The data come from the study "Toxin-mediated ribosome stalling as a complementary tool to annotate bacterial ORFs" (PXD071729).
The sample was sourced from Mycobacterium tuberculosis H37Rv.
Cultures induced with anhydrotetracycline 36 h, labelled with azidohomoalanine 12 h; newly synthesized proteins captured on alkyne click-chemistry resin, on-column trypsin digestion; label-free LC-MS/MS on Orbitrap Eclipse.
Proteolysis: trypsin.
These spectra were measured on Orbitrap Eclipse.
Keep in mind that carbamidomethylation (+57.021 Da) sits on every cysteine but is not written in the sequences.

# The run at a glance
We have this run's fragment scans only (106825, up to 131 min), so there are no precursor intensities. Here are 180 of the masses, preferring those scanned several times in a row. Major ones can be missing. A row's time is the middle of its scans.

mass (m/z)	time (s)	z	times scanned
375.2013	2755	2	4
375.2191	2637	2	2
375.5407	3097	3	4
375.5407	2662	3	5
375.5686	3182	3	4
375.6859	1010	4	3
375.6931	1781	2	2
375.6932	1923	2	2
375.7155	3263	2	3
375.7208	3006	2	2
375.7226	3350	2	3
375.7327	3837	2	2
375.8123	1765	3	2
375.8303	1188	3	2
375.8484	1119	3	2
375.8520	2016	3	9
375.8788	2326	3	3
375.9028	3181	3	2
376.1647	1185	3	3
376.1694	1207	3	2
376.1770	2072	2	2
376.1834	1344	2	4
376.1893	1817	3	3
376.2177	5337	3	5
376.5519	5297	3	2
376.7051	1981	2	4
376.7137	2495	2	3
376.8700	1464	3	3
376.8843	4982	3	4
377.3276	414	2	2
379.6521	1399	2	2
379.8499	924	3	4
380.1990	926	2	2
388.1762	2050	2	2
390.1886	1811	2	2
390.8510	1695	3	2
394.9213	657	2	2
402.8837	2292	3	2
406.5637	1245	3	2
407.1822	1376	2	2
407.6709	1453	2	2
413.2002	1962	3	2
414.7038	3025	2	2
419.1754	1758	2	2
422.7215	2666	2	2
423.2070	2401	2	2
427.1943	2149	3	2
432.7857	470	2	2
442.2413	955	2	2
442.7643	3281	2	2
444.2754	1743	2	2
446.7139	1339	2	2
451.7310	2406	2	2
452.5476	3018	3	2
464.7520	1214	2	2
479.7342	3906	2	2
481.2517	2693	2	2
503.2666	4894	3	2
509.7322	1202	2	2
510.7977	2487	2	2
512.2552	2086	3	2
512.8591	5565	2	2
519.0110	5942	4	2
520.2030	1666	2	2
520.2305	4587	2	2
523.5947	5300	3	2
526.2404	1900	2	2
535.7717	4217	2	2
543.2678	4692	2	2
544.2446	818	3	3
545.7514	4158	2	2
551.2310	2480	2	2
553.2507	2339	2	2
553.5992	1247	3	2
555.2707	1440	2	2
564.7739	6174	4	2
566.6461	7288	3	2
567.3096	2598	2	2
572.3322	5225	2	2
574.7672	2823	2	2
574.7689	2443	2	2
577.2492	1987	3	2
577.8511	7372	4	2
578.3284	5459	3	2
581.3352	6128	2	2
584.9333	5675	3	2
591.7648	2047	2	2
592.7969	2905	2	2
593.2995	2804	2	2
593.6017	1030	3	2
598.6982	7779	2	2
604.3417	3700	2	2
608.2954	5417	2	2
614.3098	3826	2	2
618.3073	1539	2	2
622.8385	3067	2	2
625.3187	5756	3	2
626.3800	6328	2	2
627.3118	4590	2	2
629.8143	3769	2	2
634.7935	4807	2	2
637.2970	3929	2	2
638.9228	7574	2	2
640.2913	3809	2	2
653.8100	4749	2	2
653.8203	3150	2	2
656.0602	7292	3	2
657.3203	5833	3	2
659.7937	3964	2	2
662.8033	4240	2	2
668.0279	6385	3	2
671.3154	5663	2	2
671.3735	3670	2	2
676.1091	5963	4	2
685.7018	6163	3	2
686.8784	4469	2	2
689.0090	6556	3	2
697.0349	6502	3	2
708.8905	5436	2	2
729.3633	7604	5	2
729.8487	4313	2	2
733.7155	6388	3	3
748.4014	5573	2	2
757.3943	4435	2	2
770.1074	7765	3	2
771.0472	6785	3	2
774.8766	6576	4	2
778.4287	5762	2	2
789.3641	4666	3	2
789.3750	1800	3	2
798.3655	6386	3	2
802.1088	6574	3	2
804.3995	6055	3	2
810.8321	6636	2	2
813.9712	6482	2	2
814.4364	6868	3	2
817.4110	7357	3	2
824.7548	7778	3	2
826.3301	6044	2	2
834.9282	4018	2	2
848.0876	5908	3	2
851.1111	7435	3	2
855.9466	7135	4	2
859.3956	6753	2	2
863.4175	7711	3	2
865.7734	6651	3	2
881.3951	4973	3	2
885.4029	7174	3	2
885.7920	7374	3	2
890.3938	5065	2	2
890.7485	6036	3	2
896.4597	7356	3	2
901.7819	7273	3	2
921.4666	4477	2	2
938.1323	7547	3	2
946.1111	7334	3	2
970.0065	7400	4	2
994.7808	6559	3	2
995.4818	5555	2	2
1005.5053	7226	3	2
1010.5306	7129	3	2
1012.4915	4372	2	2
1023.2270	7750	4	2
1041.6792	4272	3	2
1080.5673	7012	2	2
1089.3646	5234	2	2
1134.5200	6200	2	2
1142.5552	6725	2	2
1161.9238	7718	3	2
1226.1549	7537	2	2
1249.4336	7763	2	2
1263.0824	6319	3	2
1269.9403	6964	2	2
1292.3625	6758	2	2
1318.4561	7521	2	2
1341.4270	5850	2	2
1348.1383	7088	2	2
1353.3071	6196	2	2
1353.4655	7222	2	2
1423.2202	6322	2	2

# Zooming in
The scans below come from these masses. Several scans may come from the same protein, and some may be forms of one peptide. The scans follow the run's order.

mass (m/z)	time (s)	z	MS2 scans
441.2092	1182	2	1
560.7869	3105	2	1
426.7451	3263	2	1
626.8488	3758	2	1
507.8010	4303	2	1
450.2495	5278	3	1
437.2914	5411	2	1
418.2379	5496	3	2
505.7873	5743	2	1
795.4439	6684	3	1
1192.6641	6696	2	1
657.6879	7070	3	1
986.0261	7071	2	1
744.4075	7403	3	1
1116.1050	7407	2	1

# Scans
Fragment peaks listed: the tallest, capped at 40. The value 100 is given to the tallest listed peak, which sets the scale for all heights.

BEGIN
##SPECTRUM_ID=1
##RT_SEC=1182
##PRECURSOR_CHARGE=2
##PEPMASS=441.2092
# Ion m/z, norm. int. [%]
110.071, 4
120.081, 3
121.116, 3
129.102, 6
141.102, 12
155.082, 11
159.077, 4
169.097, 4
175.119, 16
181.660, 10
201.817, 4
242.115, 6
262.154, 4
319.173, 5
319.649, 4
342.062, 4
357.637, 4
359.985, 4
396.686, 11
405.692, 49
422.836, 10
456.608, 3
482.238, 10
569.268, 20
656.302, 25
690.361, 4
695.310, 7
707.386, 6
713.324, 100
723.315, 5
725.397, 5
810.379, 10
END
Fragment assignments:
  713.324 y7+
  405.692 y8++
  656.302 y6+
  569.268 y5+
  175.119 y1+
  141.102 a2+
  155.082 int(PG)
  396.686 y8-H2O++
  810.379 y8+
  482.238 y4+
  695.310 y7-H2O+
  242.115 int(PGS)
  319.173 y3+
  169.097 b2+
  262.154 y2+
  319.649 y6-H2O++
Candidate: APGSSYGSR 0.99
Protein: Possible glycosyl hydrolase (Rv1096, O53444)

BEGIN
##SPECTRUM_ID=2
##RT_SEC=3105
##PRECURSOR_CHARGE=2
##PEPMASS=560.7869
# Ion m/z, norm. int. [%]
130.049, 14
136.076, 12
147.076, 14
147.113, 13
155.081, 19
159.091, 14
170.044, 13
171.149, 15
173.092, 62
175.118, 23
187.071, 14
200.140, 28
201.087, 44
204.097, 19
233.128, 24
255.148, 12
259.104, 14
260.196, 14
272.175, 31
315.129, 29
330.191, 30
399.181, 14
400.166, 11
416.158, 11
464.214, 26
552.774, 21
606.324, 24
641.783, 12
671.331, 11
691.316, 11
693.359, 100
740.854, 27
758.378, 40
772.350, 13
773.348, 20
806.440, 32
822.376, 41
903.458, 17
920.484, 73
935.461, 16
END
Fragment assignments:
  693.359 y6+
  920.484 y8+
  173.092 a2+
  201.087 b2+
  806.440 y7+
  315.129 b3+
  606.324 y5+
  903.458 y8-NH3+
  260.196 y2+
  147.113 y1+
Candidate: AENLSCSVIK 0.99
Protein: Possible glycosyl hydrolase (Rv1096, O53444)

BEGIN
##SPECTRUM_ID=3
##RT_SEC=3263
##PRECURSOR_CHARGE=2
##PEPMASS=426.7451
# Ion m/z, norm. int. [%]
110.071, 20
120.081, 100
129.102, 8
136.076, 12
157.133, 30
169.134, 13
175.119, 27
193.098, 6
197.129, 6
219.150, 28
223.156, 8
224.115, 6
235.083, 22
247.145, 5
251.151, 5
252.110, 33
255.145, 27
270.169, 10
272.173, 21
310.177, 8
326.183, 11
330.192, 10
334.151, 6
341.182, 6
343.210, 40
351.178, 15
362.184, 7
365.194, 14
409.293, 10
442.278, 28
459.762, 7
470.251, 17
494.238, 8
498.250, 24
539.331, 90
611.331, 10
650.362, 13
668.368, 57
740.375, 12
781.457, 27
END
Fragment assignments:
  668.368 y6+
  157.133 a2+
  781.457 y7+
  498.250 y4+
  650.362 y6-H2O+
  136.076 imm(Y)
  611.331 y5+
  129.102 y1-H2O+
  310.177 y2+
Candidate: ALGLSTYK 0.99
Protein: Carbamoyl phosphate synthase small chain (carA, P9WPK5)
Likely interfering peptide: FVNHIEPVAPR [z=3] - y1+ 175.119, b2+ 247.145, y2+ 272.173, y3+ 343.210, y4+ 442.278, y5+ 539.331, b6+ 740.375

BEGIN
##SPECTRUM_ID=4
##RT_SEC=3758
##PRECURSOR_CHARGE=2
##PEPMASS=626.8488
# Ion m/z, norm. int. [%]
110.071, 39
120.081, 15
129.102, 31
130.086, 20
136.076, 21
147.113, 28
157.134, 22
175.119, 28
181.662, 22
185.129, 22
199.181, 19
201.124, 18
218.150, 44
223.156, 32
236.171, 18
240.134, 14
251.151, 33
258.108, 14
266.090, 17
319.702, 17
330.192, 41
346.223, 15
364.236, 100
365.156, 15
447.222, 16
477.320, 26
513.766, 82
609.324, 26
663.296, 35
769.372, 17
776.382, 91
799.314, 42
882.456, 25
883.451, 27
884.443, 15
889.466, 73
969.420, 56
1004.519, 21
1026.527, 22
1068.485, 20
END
Fragment assignments:
  364.236 b3+
  776.382 y7+
  513.766 y9++
  889.466 y8+
  218.150 y2+
  110.071 imm(H)
  663.296 y6+
  251.151 int(LH)
  223.156 int(LH-CO)
  129.102 y1-H2O+
  147.113 y1+
  477.320 b4+
  1026.527 y9+
  130.086 y1-NH3+
  199.181 a2+
  201.124 y2-NH3+
  447.222 y4+
Candidate: LLHILTDNDAK 0.99
Protein: Possible glycosyl hydrolase (Rv1096, O53444)

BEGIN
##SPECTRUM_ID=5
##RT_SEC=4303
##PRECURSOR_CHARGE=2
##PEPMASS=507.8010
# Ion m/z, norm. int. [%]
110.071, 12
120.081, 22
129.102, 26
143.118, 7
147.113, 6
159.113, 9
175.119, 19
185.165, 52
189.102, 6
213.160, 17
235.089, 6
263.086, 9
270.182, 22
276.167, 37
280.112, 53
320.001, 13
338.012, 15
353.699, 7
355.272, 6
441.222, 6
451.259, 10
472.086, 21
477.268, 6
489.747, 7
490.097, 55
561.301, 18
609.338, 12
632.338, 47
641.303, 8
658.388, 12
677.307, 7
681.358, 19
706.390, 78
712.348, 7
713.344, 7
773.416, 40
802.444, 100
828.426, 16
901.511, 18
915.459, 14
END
Fragment assignments:
  802.444 y8+
  185.165 a2+
  632.338 y6+
  276.167 y2+
  270.182 b3+
  175.119 y1+
  561.301 y5+
  901.511 y9+
  213.160 b2+
  451.259 y9++
Candidate: IVGIAGIDTR 0.99
Protein: Carbamoyl phosphate synthase small chain (carA, P9WPK5)

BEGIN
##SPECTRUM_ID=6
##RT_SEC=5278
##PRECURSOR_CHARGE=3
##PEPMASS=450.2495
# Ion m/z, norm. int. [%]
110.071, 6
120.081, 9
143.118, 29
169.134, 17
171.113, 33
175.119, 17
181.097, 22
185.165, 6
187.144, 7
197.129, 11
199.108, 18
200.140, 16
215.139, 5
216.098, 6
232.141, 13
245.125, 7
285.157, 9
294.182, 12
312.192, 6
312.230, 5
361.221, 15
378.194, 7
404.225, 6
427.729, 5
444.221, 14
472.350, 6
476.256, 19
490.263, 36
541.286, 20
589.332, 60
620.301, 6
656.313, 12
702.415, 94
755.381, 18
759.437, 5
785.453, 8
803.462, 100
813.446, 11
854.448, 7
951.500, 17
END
Fragment assignments:
  171.113 b2+
  143.118 a2+
  541.286 y5+
  476.256 y9++
  755.381 y7+
  175.119 y1+
  951.500 y9+
  232.141 y2+
  656.313 y6+
  285.157 b3+
  378.194 y7++
  854.448 y8+
  110.071 imm(H)
  404.225 y4+
  427.729 y8++
Candidate: GINIPVVDHATGR 0.99
Protein: Carbamoyl phosphate synthase small chain (carA, P9WPK5)

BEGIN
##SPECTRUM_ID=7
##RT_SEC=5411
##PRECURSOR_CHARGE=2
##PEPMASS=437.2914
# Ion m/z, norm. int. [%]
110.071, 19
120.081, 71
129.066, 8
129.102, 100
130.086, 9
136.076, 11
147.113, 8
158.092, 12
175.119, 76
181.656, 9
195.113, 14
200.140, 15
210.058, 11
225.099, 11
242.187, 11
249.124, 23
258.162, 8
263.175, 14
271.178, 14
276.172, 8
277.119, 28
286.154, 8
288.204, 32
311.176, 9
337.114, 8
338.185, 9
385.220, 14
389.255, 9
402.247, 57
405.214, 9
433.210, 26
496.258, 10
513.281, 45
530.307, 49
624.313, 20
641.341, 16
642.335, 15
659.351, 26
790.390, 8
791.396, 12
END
Fragment assignments: nothing assigned
Candidate: not identified
Several fragments fit a peptide of similar m/z: IKFEMEQNLR [z=3] - y1+ 175.119, b2+ 242.187, y2+ 288.204, b3+ 389.255, y3+ 402.247, y4+ 530.307, y5+ 659.351, y6+ 790.390

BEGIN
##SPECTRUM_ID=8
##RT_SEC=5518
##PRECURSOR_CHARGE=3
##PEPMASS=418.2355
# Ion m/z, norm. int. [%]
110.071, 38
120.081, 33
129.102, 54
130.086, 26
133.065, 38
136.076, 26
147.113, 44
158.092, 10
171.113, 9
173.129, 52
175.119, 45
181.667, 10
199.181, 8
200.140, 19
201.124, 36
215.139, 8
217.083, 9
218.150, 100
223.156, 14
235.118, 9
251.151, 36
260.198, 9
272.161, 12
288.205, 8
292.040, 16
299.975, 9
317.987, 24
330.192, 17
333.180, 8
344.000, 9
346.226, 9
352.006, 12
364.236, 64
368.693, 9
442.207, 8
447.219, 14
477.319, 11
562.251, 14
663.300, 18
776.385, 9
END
The same neutral mass as scan 4, in a different charge state, but 29 min later. The peaks in common include that scan's b3+, b4+, y1+, y2+, y4+, y6+ and y7+.
Fragment assignments:
  218.150 y2+
  364.236 b3+
  129.102 y1-H2O+
  147.113 y1+
  110.071 imm(H)
  201.124 y2-NH3+
  251.151 int(LH)
  130.086 y1-NH3+
  200.140 y2-H2O+
  663.300 y6+
  562.251 y5+
  447.219 y4+
  223.156 int(LH-CO)
  477.319 b4+
  217.083 int(TD)
  776.385 y7+
  346.226 b6++
  215.139 int(LT)
  199.181 a2+
  333.180 y3+
Candidate: LLHILTDNDAK 0.99
Protein: Possible glycosyl hydrolase (Rv1096, O53444)

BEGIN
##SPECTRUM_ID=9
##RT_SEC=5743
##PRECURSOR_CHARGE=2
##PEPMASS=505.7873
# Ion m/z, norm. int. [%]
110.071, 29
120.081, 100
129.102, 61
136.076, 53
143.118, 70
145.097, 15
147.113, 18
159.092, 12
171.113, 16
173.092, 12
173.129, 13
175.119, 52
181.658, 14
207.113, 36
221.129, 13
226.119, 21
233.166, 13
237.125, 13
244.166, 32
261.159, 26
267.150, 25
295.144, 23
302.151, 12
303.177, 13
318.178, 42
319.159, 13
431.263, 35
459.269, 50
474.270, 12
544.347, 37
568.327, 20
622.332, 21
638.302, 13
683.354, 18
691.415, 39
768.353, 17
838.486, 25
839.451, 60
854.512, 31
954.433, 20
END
Fragment assignments:
  120.081 imm(F)
  129.102 y1-H2O+
  318.178 y3+
  691.415 y6+
  544.347 y5+
  431.263 y4+
  261.159 y2+
  838.486 y7+
  147.113 y1+
  145.097 a2+
  302.151 b3-H2O+
  173.092 b2+
Candidate: ATFFLIGNK 0.99
Protein: Possible glycosyl hydrolase (Rv1096, O53444)

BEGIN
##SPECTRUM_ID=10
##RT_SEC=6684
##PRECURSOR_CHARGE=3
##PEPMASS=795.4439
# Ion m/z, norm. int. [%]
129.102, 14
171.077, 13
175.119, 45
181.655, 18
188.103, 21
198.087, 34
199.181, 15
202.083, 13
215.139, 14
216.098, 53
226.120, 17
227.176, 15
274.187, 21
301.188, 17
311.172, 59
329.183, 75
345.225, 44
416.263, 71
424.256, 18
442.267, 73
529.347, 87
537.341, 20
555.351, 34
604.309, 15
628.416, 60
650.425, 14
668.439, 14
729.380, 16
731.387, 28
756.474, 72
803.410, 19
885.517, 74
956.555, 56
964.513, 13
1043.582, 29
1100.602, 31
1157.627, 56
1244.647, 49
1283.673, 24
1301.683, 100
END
Fragment assignments:
  1301.683 y14+
  529.347 y5+
  329.183 b3+
  885.517 y8+
  442.267 b4+
  756.474 y7+
  416.263 y4+
  628.416 y6+
  311.172 b3-H2O+
  1157.627 y12+
  956.555 y9+
  216.098 b2+
  175.119 y1+
  345.225 y3+
  555.351 b5+
  198.087 b2-H2O+
  1100.602 y11+
  1043.582 y10+
  1283.673 y14-H2O+
  188.103 a2+
  274.187 y2+
  537.341 b5-H2O+
  424.256 b4-H2O+
  301.188 a3+
  227.176 int(IL)
  199.181 int(IL-CO)
  215.139 int(TI)
  668.439 b6+
  650.425 b6-H2O+
  202.083 int(SN)
Candidate: NTILILTSNLGSGGSAEQVLAAVR 0.99
Protein: Chaperone protein ClpB (clpB, P9WPD1)

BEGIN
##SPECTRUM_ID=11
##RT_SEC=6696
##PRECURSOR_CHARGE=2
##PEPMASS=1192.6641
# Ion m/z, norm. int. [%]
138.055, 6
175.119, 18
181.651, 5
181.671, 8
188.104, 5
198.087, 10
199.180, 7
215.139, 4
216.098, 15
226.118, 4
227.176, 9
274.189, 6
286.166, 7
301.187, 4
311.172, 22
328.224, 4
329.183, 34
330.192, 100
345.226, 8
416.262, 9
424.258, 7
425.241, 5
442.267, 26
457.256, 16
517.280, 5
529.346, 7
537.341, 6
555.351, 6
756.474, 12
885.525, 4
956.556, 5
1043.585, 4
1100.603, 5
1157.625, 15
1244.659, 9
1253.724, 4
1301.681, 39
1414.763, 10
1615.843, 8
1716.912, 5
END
Same neutral mass as scan 10, at another charge and at about the same time. Shared peaks include scan 10's y5+, y7+, y8+, y9+, y10+, y11+, y12+ and y14+.
Fragment assignments:
  1301.681 y14+
  329.183 b3+
  442.267 b4+
  311.172 b3-H2O+
  175.119 y1+
  1157.625 y12+
  216.098 b2+
  756.474 y7+
  198.087 b2-H2O+
  1414.763 y15+
  1244.659 y13+
  227.176 int(IL)
  416.262 y4+
  345.226 y3+
  1615.843 y17+
  529.346 y5+
  199.180 int(IL-CO)
  424.258 b4-H2O+
  537.341 b5-H2O+
  555.351 b5+
  274.189 y2+
  1100.603 y11+
  425.241 b4-NH3+
  188.104 a2+
  956.556 y9+
  301.187 a3+
  215.139 int(TI)
  1043.585 y10+
  885.525 y8+
  328.224 int(TIL)
Candidate: NTILILTSNLGSGGSAEQVLAAVR 0.99
Protein: Chaperone protein ClpB (clpB, P9WPD1)

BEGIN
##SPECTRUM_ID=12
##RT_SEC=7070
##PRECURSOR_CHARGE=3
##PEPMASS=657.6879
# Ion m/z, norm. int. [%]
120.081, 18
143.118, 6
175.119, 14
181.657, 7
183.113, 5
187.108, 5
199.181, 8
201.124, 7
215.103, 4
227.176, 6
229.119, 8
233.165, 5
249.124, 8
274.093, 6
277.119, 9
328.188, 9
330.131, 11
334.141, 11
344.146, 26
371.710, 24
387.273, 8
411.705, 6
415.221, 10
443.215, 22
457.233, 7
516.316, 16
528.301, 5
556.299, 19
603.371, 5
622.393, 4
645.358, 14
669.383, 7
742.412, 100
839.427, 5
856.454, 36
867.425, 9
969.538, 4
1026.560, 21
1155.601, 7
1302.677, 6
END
Fragment assignments:
  742.412 y6+
  856.454 y7+
  344.146 b3+
  371.710 y6++
  443.215 b4+
  1026.560 y9+
  556.299 b5+
  120.081 imm(F)
  516.316 y4+
  645.358 y5+
  175.119 y1+
  330.131 int(DDV)
  334.141 int(FEG)
  415.221 a4+
  277.119 int(FE)
  328.188 int(DVL)
  199.181 int(LI-CO)
  249.124 int(FE-CO)
  229.119 b2+
  387.273 y3+
  201.124 a2+
  1155.601 y10+
  669.383 b6+
  227.176 int(LI)
  1302.677 y11+
  839.427 y7-NH3+
  528.301 a5+
  187.108 int(DV-CO)
  215.103 int(DV)
  969.538 y8+
Candidate: LDDVLIFEGLNPEELVR 0.99
Protein: Chaperone protein ClpB (clpB, P9WPD1)

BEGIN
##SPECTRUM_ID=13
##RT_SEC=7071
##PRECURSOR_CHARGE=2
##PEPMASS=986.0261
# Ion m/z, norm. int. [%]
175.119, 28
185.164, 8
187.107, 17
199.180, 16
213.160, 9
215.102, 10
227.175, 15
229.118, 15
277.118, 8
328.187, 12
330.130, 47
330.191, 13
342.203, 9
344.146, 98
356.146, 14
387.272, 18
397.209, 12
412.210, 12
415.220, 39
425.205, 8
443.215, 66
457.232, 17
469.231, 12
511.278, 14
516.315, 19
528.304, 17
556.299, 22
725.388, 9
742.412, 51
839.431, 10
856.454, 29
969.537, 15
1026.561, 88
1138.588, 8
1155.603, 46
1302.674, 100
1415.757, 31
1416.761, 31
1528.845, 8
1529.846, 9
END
The same neutral mass as scan 12, at another charge and at about the same time. Shared peaks include that scan's y3+, y4+, y6+, y7+, y8+, y9+, y10+ and y11+.
Fragment assignments:
  1302.674 y11+
  344.146 b3+
  1026.561 y9+
  443.215 b4+
  742.412 y6+
  330.130 int(DDV)
  1155.603 y10+
  415.220 a4+
  1416.761 y12+ iso1
  1415.757 y12+
  856.454 y7+
  175.119 y1+
  556.299 b5+
  516.315 y4+
  387.272 y3+
  187.107 int(DV-CO)
  528.304 a5+
  199.180 int(LI-CO)
  227.175 int(LI)
  229.118 b2+
  969.537 y8+
  356.146 int(PEE)
  328.187 int(DVL)
  469.231 int(PEEL)
  839.431 y7-NH3+
  215.102 int(DV)
  725.388 y6-NH3+
  1529.846 y13+ iso1
  213.160 int(VL)
  342.203 int(ELV)
  425.205 b4-H2O+
  185.164 int(VL-CO)
  277.118 int(FE)
  1528.845 y13+
Candidate: LDDVLIFEGLNPEELVR 0.99
Protein: Chaperone protein ClpB (clpB, P9WPD1)

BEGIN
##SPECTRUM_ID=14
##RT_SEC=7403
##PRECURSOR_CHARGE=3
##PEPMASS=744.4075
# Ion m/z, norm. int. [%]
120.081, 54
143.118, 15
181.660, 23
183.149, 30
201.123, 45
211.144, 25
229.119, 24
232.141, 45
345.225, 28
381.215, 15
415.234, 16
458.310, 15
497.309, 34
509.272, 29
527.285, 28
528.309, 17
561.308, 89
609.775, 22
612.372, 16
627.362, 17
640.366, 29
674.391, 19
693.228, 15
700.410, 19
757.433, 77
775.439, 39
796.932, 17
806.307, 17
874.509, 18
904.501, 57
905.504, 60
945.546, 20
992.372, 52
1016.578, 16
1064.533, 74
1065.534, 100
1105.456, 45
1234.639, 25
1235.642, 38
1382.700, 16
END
Fragment assignments:
  757.433 y7+
  1064.533 y9+
  905.504 y8+ iso1
  904.501 y8+
  120.081 imm(F)
  232.141 y2+
  201.123 a2+
  183.149 int(IP-CO)
  640.366 b7+
  509.272 b6-H2O+
  345.225 y3+
  527.285 b6+
  1234.639 y11+
  211.144 int(IP)
  229.119 b2+
  700.410 y6+
  612.372 a7+
  415.234 int(PLFG)
  381.215 b4-H2O+
  458.310 y4+
Candidate: EVLGAGIPLFGICFGNQILGR 0.99
Protein: Carbamoyl phosphate synthase small chain (carA, P9WPK5)
Likely interfering peptide: M(ox)SDPDMIEGIIAAVTIPVM(ox)AK [z=3] - y5+ 561.308, y6+ 674.391, b6+ 693.228, y7+ 775.439, b7+ 806.307, y8+ 874.509, y9+ 945.546, b9+ 992.372, y10+ 1016.578, b10+ 1105.456

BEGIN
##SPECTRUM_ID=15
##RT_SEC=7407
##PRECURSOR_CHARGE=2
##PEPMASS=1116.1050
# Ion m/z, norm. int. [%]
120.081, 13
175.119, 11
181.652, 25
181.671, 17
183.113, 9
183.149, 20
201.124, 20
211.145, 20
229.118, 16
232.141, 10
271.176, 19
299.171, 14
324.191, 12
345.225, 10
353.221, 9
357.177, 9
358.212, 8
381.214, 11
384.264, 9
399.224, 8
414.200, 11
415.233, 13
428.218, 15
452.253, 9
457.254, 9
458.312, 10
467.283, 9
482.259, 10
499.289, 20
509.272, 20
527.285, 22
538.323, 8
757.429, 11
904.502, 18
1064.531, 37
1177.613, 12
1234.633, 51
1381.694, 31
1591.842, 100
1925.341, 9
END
Same neutral mass as scan 14, at another charge and at about the same time. Recurring here: that scan's b6+, y2+, y3+, y4+, y7+, y8+, y9+ and y11+.
Fragment assignments:
  1591.842 y14+
  1234.633 y11+
  1064.531 y9+
  1381.694 y12+
  527.285 b6+
  201.124 a2+
  509.272 b6-H2O+
  183.149 int(IP-CO)
  211.145 int(IP)
  499.289 a6+
  904.502 y8+
  229.118 b2+
  299.171 int(LGAG)
  120.081 imm(F)
  415.233 int(PLFG)
  1177.613 y10+
  324.191 b3-H2O+
  757.429 y7+
  175.119 y1+
  381.214 b4-H2O+
  345.225 y3+
  458.312 y4+
  232.141 y2+
  452.253 b5-H2O+
  399.224 b4+
  358.212 int(PLF)
Candidate: EVLGAGIPLFGICFGNQILGR 0.99
Protein: Carbamoyl phosphate synthase small chain (carA, P9WPK5)

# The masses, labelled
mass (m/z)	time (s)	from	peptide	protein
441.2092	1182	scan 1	APGSSYGSR	Possible glycosyl hydrolase (O53444)
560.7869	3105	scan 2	AENLSCSVIK	Possible glycosyl hydrolase (O53444)
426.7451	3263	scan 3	ALGLSTYK	carA
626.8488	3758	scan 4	LLHILTDNDAK	Possible glycosyl hydrolase (O53444)
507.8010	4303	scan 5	IVGIAGIDTR	carA
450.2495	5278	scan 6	GINIPVVDHATGR	carA
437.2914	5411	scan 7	unassigned	-
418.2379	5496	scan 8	LLHILTDNDAK	Possible glycosyl hydrolase (O53444)
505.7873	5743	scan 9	ATFFLIGNK	Possible glycosyl hydrolase (O53444)
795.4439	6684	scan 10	NTILILTSNLGSGGSAEQVLAAVR	clpB
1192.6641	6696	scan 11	NTILILTSNLGSGGSAEQVLAAVR	clpB
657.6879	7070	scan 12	LDDVLIFEGLNPEELVR	clpB
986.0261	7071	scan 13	LDDVLIFEGLNPEELVR	clpB
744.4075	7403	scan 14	EVLGAGIPLFGICFGNQILGR	carA
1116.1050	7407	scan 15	EVLGAGIPLFGICFGNQILGR	carA

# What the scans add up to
- Scans 1, 2, 4, 8 and 9: 4 peptides of Possible glycosyl hydrolase (Rv1096, O53444). These scans cover residues 38-47, 64-83 and 234-242 of its 291 residues.
- Scans 3, 5, 6, 14 and 15: 4 peptides of Carbamoyl phosphate synthase small chain (carA, P9WPK5). These scans cover residues 108-117, 248-276 and 283-295 of its 376 residues.
- Scans 10, 11, 12 and 13: 2 peptides of Chaperone protein ClpB (clpB, P9WPD1). These scans cover residues 713-736 and 747-763 of its 848 residues.